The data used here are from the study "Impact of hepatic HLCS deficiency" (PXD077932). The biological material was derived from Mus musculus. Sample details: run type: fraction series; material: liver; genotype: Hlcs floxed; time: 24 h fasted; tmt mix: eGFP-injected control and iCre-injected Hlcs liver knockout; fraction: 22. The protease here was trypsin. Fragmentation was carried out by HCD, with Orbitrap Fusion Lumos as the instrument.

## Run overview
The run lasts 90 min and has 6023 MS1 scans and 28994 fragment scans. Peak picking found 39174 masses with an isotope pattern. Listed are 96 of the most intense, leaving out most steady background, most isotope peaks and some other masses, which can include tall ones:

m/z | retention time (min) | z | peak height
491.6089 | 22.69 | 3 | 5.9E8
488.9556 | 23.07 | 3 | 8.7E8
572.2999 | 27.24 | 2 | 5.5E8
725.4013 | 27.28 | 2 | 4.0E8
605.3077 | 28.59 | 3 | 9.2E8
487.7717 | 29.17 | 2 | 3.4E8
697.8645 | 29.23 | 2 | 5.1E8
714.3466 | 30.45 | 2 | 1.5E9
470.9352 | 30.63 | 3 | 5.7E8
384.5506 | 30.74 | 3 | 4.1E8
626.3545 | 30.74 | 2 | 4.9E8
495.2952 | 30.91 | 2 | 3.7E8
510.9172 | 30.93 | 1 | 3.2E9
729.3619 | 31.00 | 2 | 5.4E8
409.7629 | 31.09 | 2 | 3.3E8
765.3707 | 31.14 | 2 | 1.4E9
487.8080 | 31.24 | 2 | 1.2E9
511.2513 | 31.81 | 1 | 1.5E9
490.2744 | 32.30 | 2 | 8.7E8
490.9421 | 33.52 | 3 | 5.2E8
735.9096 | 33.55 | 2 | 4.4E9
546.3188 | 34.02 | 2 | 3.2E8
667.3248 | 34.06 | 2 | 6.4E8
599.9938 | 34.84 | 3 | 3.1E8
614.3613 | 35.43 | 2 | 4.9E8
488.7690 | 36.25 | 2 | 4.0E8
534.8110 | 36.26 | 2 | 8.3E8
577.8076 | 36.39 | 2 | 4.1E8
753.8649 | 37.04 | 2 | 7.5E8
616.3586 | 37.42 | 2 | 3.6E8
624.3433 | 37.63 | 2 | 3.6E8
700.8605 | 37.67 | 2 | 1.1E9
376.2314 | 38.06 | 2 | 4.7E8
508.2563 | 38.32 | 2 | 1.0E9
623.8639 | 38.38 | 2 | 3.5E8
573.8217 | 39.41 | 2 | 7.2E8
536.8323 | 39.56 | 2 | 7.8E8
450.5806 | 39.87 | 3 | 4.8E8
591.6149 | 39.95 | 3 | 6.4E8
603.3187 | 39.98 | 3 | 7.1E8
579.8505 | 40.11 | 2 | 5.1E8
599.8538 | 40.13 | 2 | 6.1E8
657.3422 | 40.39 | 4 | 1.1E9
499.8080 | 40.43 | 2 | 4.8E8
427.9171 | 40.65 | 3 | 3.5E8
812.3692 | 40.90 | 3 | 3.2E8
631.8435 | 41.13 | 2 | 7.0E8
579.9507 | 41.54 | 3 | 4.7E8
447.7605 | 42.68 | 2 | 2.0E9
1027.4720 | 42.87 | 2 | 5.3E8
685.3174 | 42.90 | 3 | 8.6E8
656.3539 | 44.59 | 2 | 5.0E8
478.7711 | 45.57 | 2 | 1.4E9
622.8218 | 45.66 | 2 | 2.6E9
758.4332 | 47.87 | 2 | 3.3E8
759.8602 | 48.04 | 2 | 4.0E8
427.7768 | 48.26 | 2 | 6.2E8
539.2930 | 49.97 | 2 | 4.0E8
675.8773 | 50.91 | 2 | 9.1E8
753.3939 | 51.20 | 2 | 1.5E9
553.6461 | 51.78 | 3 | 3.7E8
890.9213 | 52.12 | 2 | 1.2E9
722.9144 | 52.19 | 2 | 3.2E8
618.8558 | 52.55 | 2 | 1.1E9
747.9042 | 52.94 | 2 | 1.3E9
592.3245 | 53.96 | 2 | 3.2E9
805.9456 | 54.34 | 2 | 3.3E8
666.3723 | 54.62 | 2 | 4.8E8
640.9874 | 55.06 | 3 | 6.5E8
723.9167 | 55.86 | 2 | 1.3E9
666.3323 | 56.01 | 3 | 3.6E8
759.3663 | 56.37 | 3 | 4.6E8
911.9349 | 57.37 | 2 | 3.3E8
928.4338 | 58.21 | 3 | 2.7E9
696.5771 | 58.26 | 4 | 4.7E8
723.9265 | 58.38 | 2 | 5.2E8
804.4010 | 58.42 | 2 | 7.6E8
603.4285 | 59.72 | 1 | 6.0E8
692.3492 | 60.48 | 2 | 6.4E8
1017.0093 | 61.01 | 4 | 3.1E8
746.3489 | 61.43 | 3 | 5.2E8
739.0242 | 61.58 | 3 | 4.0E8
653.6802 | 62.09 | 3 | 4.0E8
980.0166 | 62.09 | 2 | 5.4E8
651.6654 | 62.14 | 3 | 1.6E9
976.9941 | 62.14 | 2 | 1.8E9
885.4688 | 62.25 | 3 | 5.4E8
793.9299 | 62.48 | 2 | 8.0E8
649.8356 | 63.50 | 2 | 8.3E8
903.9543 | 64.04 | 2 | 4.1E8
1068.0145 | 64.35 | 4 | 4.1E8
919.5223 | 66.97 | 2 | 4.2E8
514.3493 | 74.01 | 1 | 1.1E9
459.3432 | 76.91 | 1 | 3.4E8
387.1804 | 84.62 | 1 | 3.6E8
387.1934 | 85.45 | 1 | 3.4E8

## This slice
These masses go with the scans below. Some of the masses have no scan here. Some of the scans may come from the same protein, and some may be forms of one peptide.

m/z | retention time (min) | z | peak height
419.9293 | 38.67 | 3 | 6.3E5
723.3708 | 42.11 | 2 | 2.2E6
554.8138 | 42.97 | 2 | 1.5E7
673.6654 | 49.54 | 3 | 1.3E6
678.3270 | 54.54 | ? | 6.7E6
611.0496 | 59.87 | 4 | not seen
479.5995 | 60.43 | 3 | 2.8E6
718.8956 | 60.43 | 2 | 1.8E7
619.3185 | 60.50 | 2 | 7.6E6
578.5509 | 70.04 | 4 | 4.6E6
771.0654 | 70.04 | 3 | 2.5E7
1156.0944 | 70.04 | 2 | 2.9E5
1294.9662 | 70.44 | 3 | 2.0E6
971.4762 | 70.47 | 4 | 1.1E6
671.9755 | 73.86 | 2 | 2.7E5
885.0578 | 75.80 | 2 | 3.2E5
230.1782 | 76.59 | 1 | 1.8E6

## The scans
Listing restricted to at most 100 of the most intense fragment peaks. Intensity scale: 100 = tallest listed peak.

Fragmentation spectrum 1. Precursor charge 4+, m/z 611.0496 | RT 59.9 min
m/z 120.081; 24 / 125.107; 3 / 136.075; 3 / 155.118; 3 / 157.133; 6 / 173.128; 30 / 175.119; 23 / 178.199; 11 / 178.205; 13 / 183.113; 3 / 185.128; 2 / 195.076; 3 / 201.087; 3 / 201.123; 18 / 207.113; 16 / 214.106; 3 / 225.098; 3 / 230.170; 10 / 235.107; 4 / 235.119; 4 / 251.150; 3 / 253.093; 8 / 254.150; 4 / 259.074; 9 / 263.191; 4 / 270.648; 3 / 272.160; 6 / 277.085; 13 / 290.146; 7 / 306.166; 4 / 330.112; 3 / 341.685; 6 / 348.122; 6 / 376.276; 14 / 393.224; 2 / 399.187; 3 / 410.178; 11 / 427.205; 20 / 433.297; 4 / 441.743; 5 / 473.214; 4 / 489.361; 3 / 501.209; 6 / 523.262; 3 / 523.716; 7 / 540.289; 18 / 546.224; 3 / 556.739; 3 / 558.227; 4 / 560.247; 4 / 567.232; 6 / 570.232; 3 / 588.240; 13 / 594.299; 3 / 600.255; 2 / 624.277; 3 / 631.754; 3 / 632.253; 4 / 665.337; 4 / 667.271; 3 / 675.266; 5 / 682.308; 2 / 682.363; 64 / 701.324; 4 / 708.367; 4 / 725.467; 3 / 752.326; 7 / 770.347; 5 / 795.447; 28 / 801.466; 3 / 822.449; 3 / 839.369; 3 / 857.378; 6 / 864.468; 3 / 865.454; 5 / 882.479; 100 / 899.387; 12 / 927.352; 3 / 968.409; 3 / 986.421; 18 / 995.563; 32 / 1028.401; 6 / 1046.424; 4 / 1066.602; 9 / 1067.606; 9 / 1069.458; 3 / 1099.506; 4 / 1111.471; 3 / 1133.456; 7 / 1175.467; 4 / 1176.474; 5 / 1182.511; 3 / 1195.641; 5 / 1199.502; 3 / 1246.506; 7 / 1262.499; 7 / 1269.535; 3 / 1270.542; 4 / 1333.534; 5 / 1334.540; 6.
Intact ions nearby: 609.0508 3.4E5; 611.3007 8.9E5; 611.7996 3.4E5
Interpreted peaks: 175.119 y1 +R; 290.146 y2 +D; 427.205 y3 +H; 214.106 y3(2+); 540.289 y4 +L; 270.648 y4(2+); 306.166 y5(2+) +A; 682.363 y6 +A; 341.685 y6(2+); 795.447 y7 +L; 882.479 y8 +S; 441.743 y8(2+); 995.563 y9 +I; 1066.602 y10 +A; 1195.641 y11 +E; 201.123 b2 +LS; 701.324 b6; 1099.506 b10; 410.178 y3-17; 523.262 y4-17; 594.299 y5-17; 665.337 y6-17; 864.468 y8-18; 865.454 y8-17; 183.113 b2-18; 173.128 a2; 157.133 AI-28 internal; 185.128 AI internal; 201.087 AE internal; 207.113 SF-28 internal; 225.098 DH-28 internal; 235.107 SF internal; 235.119 HP internal; 251.150 LH internal; 253.093 DH internal; 254.150 AIS-18 internal; 259.074 EM[Oxidation]-18 internal; 272.160 AIS internal; 277.085 EM[Oxidation] internal; 330.112 AEM[Oxidation]-18 internal; 348.122 AEM[Oxidation] internal; 393.224 AALH internal; 399.187 PTAE internal; 501.209 FTDH internal; 546.224 PTAEM[Oxidation] internal; 675.266 PTAEM[Oxidation]E internal; 120.081 Imm-F; 1067.606 y10 isotope
Possible identities:
1) LSFTDHPTAEM[Oxidation]EAISLAALHDR (almost certain)

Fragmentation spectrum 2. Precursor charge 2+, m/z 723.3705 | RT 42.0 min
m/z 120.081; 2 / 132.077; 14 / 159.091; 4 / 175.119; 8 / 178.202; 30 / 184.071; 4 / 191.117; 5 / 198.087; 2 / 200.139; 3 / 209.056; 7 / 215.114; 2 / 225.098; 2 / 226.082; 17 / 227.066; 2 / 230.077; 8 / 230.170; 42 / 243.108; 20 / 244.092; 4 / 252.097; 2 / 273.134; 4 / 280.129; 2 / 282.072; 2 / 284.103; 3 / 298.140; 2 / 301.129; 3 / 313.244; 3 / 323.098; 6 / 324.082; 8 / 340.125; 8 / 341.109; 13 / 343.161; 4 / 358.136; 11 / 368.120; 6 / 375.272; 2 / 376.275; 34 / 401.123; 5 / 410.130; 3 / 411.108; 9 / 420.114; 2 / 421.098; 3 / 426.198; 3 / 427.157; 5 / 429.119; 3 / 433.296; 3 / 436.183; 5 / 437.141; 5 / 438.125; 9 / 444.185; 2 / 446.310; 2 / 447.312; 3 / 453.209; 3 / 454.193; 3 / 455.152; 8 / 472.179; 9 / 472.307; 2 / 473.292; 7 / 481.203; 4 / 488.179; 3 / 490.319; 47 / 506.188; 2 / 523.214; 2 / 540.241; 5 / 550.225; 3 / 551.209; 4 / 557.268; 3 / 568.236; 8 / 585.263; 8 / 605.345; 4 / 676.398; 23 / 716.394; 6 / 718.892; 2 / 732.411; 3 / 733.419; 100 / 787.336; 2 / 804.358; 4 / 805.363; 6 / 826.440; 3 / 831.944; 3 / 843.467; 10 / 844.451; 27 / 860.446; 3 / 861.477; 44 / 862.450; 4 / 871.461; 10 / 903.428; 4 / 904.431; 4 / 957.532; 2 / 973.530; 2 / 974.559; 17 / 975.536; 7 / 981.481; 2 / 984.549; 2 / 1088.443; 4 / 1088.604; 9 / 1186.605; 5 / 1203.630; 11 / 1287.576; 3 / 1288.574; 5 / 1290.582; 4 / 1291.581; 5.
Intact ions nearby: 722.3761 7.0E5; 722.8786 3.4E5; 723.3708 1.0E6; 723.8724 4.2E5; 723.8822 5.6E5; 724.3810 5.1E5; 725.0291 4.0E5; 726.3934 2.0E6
Interpreted peaks: 376.275 y1 +K[TMT6plex]; 490.319 y2 +N; 676.398 y3 +W; 733.419 y4 +G; 861.477 y5 +Q; 974.559 y6 +L; 1088.604 y7 +N; 1203.630 y8 +D; 243.108 b2 +NQ; 358.136 b3 +D; 472.179 b4 +N; 585.263 b5 +L; 472.307 y2-18; 473.292 y2-17; 716.394 y4-17; 844.451 y5-17; 957.532 y6-17; 1186.605 y8-17; 225.098 b2-18; 226.082 b2-17; 340.125 b3-18; 341.109 b3-17; 455.152 b4-17; 568.236 b5-17; 215.114 a2; 444.185 a4; 557.268 a5; 230.077 DN internal; 244.092 QD internal; 273.134 WN-28 internal; 301.129 WN internal; 343.161 DNL internal; 159.091 Imm-W; 230.170 cleaved tag
Possible identities:
1) NQDNLQGWNK[TMT6plex] (almost certain)

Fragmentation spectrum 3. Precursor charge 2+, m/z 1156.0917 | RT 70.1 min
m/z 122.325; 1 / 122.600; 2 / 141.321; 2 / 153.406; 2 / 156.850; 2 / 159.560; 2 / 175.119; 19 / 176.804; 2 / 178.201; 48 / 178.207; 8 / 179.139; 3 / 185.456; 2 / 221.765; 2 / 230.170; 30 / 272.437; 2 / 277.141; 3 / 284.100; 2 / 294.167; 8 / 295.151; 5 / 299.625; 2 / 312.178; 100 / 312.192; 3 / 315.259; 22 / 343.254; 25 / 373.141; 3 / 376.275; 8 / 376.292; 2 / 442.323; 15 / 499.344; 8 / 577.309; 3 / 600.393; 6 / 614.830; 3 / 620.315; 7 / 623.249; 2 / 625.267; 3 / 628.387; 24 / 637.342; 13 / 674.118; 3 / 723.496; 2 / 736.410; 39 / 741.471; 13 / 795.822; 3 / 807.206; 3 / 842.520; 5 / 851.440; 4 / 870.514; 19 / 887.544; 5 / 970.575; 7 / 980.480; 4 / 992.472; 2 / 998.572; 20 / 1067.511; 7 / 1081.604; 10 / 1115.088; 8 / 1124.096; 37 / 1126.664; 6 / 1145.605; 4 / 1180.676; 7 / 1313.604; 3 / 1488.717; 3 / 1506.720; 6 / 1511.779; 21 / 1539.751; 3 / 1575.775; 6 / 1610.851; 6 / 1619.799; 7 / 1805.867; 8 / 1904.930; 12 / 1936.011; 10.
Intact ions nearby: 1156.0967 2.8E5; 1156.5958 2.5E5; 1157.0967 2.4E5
Interpreted peaks: 175.119 y1 +R; 312.178 y2 +H; 637.342 y5 +PLD; 736.410 y6 +V; 851.440 y7 +D; 980.480 y8 +E; 1067.511 y9 +S; 1313.604 y11 +M[Oxidation]V; 343.254 b1 +[TMT6plex]-I; 442.323 b2 +V; 499.344 b3 +G; 628.387 b4 +E; 741.471 b5 +L; 870.514 b6 +E; 998.572 b7 +Q; 1145.605 b8 +M[Oxidation]; 1575.775 b12; 294.167 y2-18; 295.151 y2-17; 620.315 y5-17; 1506.720 y13-64; 1619.799 y14-64; 1805.867 y16-64; 1904.930 y17-64; 1081.604 b8-64; 1180.676 b9-64; 1511.779 b12-64; 1610.851 b13-64; 1936.011 b16-64; 315.259 a1; 600.393 a4; 842.520 a6; 970.575 a7; 1124.096 precursor-64(2+); 230.170 cleaved tag
Possible identities:
1) [TMT6plex]-IVGELEQM[Oxidation]VSEDVPLDHR (almost certain)

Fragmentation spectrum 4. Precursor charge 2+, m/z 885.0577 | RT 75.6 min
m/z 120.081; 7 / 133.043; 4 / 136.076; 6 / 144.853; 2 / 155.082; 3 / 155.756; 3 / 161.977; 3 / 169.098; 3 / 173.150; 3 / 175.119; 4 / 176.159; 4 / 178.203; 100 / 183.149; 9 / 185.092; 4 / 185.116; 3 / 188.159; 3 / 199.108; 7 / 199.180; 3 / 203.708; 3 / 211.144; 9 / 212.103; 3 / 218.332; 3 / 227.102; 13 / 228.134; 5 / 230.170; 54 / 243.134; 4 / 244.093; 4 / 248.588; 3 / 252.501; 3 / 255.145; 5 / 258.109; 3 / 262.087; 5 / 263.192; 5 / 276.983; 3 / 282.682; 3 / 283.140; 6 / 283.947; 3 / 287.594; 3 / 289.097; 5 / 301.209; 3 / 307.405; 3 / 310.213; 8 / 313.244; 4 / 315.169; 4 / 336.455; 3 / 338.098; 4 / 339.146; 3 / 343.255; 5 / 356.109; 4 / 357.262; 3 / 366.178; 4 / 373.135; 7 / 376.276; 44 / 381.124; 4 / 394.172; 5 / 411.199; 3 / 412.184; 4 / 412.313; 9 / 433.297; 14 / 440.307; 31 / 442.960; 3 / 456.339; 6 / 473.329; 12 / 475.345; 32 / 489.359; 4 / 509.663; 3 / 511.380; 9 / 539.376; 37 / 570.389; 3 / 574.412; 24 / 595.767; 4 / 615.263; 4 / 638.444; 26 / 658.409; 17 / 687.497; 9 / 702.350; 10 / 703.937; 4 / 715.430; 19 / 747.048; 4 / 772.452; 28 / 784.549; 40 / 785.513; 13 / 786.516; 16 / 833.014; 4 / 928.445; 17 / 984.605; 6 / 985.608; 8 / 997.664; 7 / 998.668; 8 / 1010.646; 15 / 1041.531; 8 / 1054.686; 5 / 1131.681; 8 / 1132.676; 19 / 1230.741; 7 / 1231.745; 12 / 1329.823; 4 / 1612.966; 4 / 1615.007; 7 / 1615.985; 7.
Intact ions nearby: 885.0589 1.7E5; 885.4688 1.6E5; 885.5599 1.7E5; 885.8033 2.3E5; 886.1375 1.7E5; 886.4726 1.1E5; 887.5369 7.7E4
Interpreted peaks: 376.276 y1 +K[TMT6plex]; 433.297 y2 +G; 658.409 y5 +PGA; 715.430 y6 +G; 772.452 y7 +G; 984.605 y9 +VL; 1131.681 y10 +F; 1230.741 y11 +V; 440.307 b2 +[TMT6plex]-PL; 539.376 b3 +V; 638.444 b4 +V; 785.513 b5 +F; 997.664 b7 +VL; 1054.686 b8 +G; 412.313 a2; 511.380 a3; 212.103 GGP internal; 228.134 LGG internal; 283.140 GPGA internal; 120.081 Imm-F; 230.170 cleaved tag; 998.668 b7 isotope
Possible identities:
1) [TMT6plex]-PLVVFVLGGPGAGK[TMT6plex] (almost certain)

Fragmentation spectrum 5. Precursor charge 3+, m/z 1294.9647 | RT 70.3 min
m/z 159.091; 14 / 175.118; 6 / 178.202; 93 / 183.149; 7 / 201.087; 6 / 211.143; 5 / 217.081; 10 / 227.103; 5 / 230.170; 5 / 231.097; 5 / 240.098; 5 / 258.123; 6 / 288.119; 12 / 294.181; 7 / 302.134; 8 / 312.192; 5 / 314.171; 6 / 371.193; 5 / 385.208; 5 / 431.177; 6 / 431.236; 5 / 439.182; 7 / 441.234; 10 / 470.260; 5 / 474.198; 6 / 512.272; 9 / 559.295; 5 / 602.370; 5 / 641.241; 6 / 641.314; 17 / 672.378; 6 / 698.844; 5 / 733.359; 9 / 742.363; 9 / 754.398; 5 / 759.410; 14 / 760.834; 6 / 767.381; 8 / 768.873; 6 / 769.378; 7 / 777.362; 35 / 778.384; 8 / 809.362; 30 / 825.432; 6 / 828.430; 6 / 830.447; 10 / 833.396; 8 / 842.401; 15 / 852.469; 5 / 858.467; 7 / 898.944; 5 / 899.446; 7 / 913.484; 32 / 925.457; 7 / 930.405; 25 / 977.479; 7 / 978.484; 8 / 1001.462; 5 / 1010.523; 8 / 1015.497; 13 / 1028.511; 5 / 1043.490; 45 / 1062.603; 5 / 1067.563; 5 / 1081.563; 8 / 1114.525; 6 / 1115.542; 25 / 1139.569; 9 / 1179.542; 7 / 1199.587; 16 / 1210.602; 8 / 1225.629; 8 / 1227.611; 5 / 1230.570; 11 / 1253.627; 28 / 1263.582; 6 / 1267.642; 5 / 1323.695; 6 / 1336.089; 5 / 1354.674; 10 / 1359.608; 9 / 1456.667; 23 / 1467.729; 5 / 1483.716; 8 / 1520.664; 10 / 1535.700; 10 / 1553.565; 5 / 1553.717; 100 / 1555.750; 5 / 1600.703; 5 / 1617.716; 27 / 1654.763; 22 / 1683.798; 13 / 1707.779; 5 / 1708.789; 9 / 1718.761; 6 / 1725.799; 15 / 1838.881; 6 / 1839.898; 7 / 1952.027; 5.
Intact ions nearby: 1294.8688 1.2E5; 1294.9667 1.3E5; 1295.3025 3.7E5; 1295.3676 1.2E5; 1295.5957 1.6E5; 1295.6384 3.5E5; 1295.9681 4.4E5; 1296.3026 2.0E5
Interpreted peaks: 175.118 y1 +R; 431.236 y3 +QQ; 559.295 y4 +Q; 672.378 y5 +L; 759.410 y6 +S; 830.447 y7 +A; 977.479 y8 +M[Oxidation]; 1179.542 y10 +SD; 1520.664 y13 +PED; 760.834 y13(2+); 1617.716 y14 +P; 809.362 y14(2+); 1718.761 y15 +T; 217.081 b2 +SE; 288.119 b3 +A; 474.198 b4 +W; 930.405 b8; 1043.490 b9 +L; 1253.627 b11 +PL; 1354.674 b12 +T; 1483.716 b13 +E; 742.363 b13(2+); 1683.798 b15 +AE; 842.401 b15(2+); 898.944 b16(2+) +L; 913.484 y8-64; 1028.511 y9-64; 1115.542 y10-64; 1230.570 y11-64; 1359.608 y12-64; 1456.667 y13-64; 1553.717 y14-64; 1600.703 y14-17; 777.362 y14-64(2+); 1654.763 y15-64; 1725.799 y16-64; 1838.881 y17-64; 733.359 b13-18(2+); 768.873 b14-18(2+); 833.396 b15-18(2+); 925.457 b17-18(2+); 1015.497 a9; 1225.629 a11; 183.149 LP-28 internal; 201.087 EA internal; 211.143 LP internal; 227.103 PE internal; 231.097 TE internal; 258.123 AW internal; 294.181 PLT-18 internal; 302.134 TEA internal; 312.192 PLT internal; 314.171 AEL internal; 385.208 AELA internal; 431.177 TEAE internal; 439.182 PPED internal; 441.234 PLTE internal; 512.272 PLTEA internal; 641.241 PPEDSD internal; 641.314 PLTEAE internal; 159.091 Imm-W; 769.378 b14-18(2+) isotope; 899.446 b16(2+) isotope; 978.484 y8 isotope; 1839.898 y17-64 isotope
Possible identities:
1) SEAWADNRLPLTEAELALIATPPEDSDM[Oxidation]ASLQQQR (almost certain)

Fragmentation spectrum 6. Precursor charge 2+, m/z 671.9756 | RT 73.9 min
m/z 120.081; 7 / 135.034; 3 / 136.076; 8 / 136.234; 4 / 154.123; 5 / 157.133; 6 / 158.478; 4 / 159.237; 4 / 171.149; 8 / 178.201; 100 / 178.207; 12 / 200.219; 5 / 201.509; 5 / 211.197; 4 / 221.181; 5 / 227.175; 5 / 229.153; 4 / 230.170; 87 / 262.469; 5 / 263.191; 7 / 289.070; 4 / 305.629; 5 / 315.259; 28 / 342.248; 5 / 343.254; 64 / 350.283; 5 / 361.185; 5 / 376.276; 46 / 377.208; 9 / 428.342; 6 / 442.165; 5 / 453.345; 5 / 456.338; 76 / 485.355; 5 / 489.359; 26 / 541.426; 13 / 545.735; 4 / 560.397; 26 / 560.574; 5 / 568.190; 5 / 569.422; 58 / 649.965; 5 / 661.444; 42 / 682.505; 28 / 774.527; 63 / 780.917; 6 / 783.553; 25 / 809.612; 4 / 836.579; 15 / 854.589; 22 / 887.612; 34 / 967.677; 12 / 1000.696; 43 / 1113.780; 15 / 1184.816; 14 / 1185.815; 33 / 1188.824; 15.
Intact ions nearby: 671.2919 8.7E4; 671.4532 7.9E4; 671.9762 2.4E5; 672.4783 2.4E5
Interpreted peaks: 376.276 y1 +K[TMT6plex]; 489.359 y2 +I; 560.397 y3 +A; 661.444 y4 +T; 774.527 y5 +L; 887.612 y6 +I; 1000.696 y7 +L; 343.254 b1 +[TMT6plex]-L; 456.338 b2 +L; 569.422 b3 +I; 682.505 b4 +L; 783.553 b5 +T; 854.589 b6 +A; 967.677 b7 +I; 836.579 b6-18; 315.259 a1; 428.342 a2; 541.426 a3; 227.175 LI internal; 230.170 cleaved tag
Possible identities:
1) [TMT6plex]-LLILTAIK[TMT6plex] (almost certain)

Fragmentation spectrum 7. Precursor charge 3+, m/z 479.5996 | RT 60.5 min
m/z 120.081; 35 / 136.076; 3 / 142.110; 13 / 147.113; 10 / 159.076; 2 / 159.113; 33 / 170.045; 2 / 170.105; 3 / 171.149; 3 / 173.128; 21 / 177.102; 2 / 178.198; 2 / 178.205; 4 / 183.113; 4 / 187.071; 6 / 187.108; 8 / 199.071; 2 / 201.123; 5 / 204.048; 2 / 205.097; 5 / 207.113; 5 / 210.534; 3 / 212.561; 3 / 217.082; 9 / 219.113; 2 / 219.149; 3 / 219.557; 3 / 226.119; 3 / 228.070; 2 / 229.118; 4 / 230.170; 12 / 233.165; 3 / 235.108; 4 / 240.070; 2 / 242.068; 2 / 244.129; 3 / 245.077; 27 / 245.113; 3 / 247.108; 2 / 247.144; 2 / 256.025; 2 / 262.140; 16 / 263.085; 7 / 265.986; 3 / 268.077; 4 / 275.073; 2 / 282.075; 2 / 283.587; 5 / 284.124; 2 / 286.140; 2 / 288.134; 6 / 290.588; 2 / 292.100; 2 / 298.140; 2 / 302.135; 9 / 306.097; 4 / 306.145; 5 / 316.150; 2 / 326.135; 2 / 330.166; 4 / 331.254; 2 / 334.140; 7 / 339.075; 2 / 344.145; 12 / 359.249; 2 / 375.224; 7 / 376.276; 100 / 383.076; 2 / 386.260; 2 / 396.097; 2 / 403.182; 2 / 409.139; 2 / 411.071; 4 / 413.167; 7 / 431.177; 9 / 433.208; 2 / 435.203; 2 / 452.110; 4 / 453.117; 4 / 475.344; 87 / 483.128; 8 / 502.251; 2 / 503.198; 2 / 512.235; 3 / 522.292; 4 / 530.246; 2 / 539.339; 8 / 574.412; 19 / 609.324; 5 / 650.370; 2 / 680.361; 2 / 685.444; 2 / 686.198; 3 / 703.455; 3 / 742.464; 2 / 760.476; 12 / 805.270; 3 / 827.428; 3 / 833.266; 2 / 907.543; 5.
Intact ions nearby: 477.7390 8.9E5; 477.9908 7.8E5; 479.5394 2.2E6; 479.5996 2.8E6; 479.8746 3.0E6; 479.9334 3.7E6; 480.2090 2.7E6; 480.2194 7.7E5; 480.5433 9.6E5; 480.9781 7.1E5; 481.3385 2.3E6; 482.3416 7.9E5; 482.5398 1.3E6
Interpreted peaks: 376.276 y1 +K[TMT6plex]; 475.344 y2 +V; 574.412 y3 +V; 703.455 y4 +E; 760.476 y5 +G; 907.543 y6 +F; 187.108 b2 +SV; 302.135 b3 +D; 431.177 b4 +E; 530.246 b5 +V; 359.249 y1-17; 685.444 y4-18; 742.464 y5-18; 284.124 b3-18; 413.167 b4-18; 512.235 b5-18; 159.113 a2; 403.182 a4; 502.251 a5; 159.076 GE-28 internal; 177.102 FG-28 internal; 187.071 GE internal; 201.123 EV-28 internal; 205.097 FG internal; 217.082 DE-28 internal; 219.149 VF-28 internal; 229.118 EV internal; 245.077 DE internal; 247.144 VF internal; 286.140 GEV internal; 326.135 VDE-18 internal; 334.140 FGE internal; 344.145 VDE internal; 433.208 EVFG internal; 120.081 Imm-F; 230.170 cleaved tag
Possible identities:
1) SVDEVFGEVVK[TMT6plex] (almost certain)

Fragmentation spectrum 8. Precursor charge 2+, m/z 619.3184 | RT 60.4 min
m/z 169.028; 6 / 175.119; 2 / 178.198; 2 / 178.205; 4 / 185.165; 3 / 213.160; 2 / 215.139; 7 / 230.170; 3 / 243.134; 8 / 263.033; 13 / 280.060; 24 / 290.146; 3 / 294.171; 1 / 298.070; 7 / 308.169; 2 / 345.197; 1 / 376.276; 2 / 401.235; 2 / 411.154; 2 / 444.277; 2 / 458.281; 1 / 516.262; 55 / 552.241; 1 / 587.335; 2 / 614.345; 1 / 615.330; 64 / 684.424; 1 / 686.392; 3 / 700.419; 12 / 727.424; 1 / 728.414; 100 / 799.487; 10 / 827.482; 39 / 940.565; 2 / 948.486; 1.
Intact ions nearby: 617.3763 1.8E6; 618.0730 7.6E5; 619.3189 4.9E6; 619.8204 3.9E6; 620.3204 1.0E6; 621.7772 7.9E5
Interpreted peaks: 175.119 y1 +R; 290.146 y2 +D; 552.241 y4 +FD; 345.197 b1 +[TMT6plex]-D; 458.281 b2 +L; 686.392 b4 +ID; 948.486 b6 +FD; 230.170 cleaved tag
Possible identities:
1) [TMT6plex]-DLIDFDDR (highly likely)

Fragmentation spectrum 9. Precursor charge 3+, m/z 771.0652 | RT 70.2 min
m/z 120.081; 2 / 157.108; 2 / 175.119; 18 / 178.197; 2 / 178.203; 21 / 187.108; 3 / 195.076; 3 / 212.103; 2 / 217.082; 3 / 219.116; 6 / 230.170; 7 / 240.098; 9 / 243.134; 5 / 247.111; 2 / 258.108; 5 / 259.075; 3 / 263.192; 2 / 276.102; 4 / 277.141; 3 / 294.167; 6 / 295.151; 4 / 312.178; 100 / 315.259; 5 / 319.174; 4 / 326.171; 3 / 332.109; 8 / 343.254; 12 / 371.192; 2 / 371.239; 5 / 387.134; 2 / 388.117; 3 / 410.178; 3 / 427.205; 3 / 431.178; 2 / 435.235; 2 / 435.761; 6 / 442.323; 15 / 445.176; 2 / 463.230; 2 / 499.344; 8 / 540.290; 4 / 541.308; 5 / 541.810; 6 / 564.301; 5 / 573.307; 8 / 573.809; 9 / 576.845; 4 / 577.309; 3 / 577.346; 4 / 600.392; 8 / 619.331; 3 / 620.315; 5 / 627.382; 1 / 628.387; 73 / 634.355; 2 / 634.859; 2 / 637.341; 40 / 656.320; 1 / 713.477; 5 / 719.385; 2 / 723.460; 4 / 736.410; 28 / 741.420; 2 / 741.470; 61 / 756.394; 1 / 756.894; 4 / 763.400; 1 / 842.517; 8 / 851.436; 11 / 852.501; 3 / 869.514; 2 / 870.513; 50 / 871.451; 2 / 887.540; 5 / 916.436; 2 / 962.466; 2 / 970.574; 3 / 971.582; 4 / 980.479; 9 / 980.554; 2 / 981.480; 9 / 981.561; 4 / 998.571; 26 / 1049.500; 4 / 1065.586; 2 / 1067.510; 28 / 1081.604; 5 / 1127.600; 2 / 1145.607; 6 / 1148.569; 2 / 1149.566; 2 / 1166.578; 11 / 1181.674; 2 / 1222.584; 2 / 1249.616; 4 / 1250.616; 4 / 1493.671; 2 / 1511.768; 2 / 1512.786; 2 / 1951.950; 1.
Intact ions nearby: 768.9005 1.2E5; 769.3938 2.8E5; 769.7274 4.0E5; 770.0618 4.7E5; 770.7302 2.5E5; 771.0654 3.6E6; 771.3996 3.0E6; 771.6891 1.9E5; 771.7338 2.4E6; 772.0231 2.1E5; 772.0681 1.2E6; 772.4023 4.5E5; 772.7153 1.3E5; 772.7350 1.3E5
The same neutral mass as scan 3, at another charge and at about the same time. Recurring here: that scan's b8, y1, y2, y5, y6, y7, y8 and y9.
Interpreted peaks: 175.119 y1 +R; 312.178 y2 +H; 427.205 y3 +D; 540.290 y4 +L; 637.341 y5 +P; 319.174 y5(2+); 736.410 y6 +V; 851.436 y7 +D; 980.479 y8 +E; 1067.510 y9 +S; 1166.578 y10 +V; 343.254 b1 +[TMT6plex]-I; 442.323 b2 +V; 499.344 b3 +G; 628.387 b4 +E; 741.470 b5 +L; 870.513 b6 +E; 998.571 b7 +Q; 1145.607 b8 +M[Oxidation]; 157.108 y1-18; 294.167 y2-18; 295.151 y2-17; 410.178 y3-17; 619.331 y5-18; 620.315 y5-17; 719.385 y6-17; 962.466 y8-18; 1049.500 y9-18; 1148.569 y10-18; 1249.616 y11-64; 723.460 b5-18; 852.501 b6-18; 980.554 b7-18; 1081.604 b8-64; 1127.600 b8-18; 315.259 a1; 600.392 a4; 713.477 a5; 842.517 a6; 970.574 a7; 187.108 VS internal; 217.082 SE internal; 219.116 M[Oxidation]V-28 internal; 240.098 EQ-18 internal; 243.134 EL internal; 247.111 M[Oxidation]V internal; 258.108 EQ internal; 276.102 QM[Oxidation] internal; 326.171 PLD internal; 332.109 SED internal; 371.192 LEQ internal; 431.178 VSED internal; 463.230 PLDH internal; 230.170 cleaved tag; 981.480 y8 isotope; 1149.566 y10-18 isotope; 1250.616 y11-64 isotope
Possible identities:
1) [TMT6plex]-IVGELEQM[Oxidation]VSEDVPLDHR (almost certain)

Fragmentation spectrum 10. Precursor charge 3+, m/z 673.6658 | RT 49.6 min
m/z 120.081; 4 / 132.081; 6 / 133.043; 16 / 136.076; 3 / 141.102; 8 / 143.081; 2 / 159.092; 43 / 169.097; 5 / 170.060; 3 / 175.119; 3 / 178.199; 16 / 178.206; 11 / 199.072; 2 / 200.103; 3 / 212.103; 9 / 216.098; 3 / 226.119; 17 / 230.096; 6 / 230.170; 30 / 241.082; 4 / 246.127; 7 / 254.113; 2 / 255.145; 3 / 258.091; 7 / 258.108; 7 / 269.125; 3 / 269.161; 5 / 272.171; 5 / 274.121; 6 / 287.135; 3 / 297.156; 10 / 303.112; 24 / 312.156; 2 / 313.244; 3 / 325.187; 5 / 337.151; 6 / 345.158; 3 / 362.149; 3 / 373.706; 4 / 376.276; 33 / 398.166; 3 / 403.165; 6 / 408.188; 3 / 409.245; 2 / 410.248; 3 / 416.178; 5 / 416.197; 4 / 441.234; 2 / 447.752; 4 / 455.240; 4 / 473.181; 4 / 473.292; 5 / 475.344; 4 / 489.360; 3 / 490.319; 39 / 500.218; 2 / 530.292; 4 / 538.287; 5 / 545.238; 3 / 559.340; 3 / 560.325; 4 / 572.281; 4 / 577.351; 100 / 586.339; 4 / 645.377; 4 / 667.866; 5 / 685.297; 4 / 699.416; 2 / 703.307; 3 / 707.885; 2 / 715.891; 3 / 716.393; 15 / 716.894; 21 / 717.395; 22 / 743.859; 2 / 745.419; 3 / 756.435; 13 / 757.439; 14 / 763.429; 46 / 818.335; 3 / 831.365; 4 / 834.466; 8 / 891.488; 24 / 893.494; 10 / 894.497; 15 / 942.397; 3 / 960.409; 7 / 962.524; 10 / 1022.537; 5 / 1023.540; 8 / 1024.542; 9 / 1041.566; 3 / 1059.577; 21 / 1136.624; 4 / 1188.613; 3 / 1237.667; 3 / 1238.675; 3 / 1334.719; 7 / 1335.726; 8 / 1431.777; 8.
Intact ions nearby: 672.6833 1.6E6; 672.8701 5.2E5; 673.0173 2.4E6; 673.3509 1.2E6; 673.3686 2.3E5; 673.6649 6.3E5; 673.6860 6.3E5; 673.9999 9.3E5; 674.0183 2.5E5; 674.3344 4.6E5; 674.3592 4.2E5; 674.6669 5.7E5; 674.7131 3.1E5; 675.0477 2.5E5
Interpreted peaks: 376.276 y1 +K[TMT6plex]; 490.319 y2 +N; 577.351 y3 +S; 763.429 y4 +W; 834.466 y5 +A; 891.488 y6 +G; 962.524 y7 +A; 1059.577 y8 +P; 530.292 y8(2+); 1188.613 y9 +E; 143.081 b2 +AA; 303.112 b3 +C[Carbamidomethyl]; 416.197 b4 +L; 545.238 b5 +E; 703.307 b7 +SA; 831.365 b8 +Q; 960.409 b9 +E; 473.292 y2-17; 559.340 y3-18; 560.325 y3-17; 745.419 y4-18; 373.706 y4-17(2+); 1041.566 y8-18; 685.297 b7-18; 942.397 b9-18; 141.102 PA-28 internal; 169.097 PA internal; 200.103 AQ internal; 226.119 PAG internal; 246.127 C[Carbamidomethyl]L-28 internal; 258.108 QE internal; 269.125 SAQ-18 internal; 274.121 C[Carbamidomethyl]L internal; 287.135 SAQ internal; 297.156 PAGA internal; 345.158 AC[Carbamidomethyl]L internal; 403.165 C[Carbamidomethyl]LE internal; 416.178 ESAQ internal; 133.043 Imm-C(cam); 159.092 Imm-W; 230.170 cleaved tag
Possible identities:
1) AAC[Carbamidomethyl]LESAQEPAGAWSNK[TMT6plex] (almost certain)

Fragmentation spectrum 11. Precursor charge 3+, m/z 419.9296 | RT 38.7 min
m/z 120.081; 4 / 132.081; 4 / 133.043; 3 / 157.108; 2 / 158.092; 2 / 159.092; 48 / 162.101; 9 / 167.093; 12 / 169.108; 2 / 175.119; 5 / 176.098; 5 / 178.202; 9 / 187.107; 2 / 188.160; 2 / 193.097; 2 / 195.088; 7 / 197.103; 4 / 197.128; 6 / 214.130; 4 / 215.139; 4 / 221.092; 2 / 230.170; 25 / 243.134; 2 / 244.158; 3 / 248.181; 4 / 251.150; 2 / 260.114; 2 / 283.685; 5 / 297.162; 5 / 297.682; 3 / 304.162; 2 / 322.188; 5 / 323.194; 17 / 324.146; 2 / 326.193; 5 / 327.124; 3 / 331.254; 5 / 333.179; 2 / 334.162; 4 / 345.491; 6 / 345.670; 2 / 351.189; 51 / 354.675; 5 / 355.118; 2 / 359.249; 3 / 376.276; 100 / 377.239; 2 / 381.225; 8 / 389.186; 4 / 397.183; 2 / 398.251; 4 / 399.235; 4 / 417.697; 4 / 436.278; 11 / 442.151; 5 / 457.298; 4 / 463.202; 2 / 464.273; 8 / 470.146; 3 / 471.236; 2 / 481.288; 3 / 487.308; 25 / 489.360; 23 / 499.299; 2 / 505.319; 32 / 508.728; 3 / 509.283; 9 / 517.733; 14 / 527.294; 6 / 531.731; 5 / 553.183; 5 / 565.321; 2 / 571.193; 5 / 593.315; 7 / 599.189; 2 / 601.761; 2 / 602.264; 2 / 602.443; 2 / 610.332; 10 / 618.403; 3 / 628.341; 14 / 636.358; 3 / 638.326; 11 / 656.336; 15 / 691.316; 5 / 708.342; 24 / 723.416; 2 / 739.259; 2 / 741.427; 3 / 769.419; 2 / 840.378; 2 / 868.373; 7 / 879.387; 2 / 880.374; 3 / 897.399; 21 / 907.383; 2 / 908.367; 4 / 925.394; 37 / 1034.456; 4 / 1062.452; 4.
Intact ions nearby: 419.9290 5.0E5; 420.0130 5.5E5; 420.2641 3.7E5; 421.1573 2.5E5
Interpreted peaks: 376.276 y1 +K[TMT6plex]; 489.360 y2 +L; 618.403 y3 +E; 487.308 y6(2+) +LEI; 398.251 b3 +QRL; 527.294 b4 +E; 769.419 b6 +IE; 359.249 y1-17; 381.225 b3-17; 509.283 b4-18; 499.299 a4; 741.427 a6; 399.235 RLE internal; 230.170 cleaved tag
Possible identities:
1) QRLEIELK[TMT6plex] (almost certain)

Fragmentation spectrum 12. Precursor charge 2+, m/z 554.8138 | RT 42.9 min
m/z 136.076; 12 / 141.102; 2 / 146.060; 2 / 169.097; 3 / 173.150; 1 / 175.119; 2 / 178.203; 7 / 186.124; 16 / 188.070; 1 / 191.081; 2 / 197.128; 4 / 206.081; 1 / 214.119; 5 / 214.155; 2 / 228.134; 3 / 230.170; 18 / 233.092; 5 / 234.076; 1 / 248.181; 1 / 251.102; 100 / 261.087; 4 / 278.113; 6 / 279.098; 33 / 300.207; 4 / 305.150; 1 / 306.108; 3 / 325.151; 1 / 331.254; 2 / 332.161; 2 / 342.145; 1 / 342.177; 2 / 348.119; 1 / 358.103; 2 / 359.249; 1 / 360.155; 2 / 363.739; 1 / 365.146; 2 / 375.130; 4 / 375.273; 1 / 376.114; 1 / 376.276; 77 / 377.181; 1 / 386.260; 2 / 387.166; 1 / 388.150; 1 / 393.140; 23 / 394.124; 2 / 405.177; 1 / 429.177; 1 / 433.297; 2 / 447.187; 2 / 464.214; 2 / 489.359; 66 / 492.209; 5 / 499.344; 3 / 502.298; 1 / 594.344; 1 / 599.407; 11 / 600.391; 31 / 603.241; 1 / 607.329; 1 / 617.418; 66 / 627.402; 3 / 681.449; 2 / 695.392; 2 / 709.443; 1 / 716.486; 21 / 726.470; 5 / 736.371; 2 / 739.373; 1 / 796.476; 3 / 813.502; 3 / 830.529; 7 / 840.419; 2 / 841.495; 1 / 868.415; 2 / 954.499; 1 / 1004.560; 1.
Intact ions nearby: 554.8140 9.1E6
Interpreted peaks: 376.276 y1 +K[TMT6plex]; 489.359 y2 +I; 617.418 y3 +Q; 716.486 y4 +V; 830.529 y5 +N; 279.098 b2 +DY; 393.140 b3 +N; 492.209 b4 +V; 359.249 y1-17; 599.407 y3-18; 600.391 y3-17; 813.502 y5-17; 261.087 b2-18; 375.130 b3-18; 376.114 b3-17; 603.241 b5-17; 251.102 a2; 365.146 a3; 464.214 a4; 186.124 NV-28 internal; 214.119 NV internal; 228.134 VQ internal; 278.113 YN internal; 342.177 NVQ internal; 377.181 YNV internal; 136.076 Imm-Y; 230.170 cleaved tag
Possible identities:
1) DYNVQIK[TMT6plex] (almost certain)

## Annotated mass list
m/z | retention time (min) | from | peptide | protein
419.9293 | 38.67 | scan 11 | QRLEIELK[TMT6plex] | Dsp
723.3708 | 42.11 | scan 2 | NQDNLQGWNK[TMT6plex] | Cmpk1
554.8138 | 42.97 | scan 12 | DYNVQIK[TMT6plex] | Hdlbp
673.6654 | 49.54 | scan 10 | AAC[Carbamidomethyl]LESAQEPAGAWSNK[TMT6plex] | Hdlbp
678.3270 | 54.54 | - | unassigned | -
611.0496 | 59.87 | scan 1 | LSFTDHPTAEM[Oxidation]EAISLAALHDR | Pfas
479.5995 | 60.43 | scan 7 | SVDEVFGEVVK[TMT6plex] | Cmpk1
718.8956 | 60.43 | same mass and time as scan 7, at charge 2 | SVDEVFGEVVK[TMT6plex] | Cmpk1
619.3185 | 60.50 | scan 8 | [TMT6plex]-DLIDFDDR | Dsp
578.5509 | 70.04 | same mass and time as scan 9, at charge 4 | [TMT6plex]-IVGELEQM[Oxidation]VSEDVPLDHR | Hdlbp
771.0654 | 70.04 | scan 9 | [TMT6plex]-IVGELEQM[Oxidation]VSEDVPLDHR | Hdlbp
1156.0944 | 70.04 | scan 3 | [TMT6plex]-IVGELEQM[Oxidation]VSEDVPLDHR | Hdlbp
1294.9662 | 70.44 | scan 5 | SEAWADNRLPLTEAELALIATPPEDSDM[Oxidation]ASLQQQR | Plin3
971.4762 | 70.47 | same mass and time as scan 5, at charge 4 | SEAWADNRLPLTEAELALIATPPEDSDM[Oxidation]ASLQQQR | Plin3
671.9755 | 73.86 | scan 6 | [TMT6plex]-LLILTAIK[TMT6plex] | Cltc
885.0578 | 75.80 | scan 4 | [TMT6plex]-PLVVFVLGGPGAGK[TMT6plex] | Cmpk1
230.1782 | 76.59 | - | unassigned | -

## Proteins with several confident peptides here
- Scans 2, 4 and 7: 3 peptides of UMP-CMP kinase (Cmpk1, Q9DBP5). These scans cover residues 3-16, 97-106 and 180-190 of its 196 residues.
- Scans 3, 9, 10 and 12: 3 peptides of Vigilin (Hdlbp, Q8VDJ3). These scans cover residues 51-67, 902-908 and 1120-1137 of its 1268 residues.
- Scans 8 and 11: 2 peptides of Desmoplakin (Dsp, E9Q557). These scans cover residues 1301-1308 and 2088-2095 of its 2883 residues.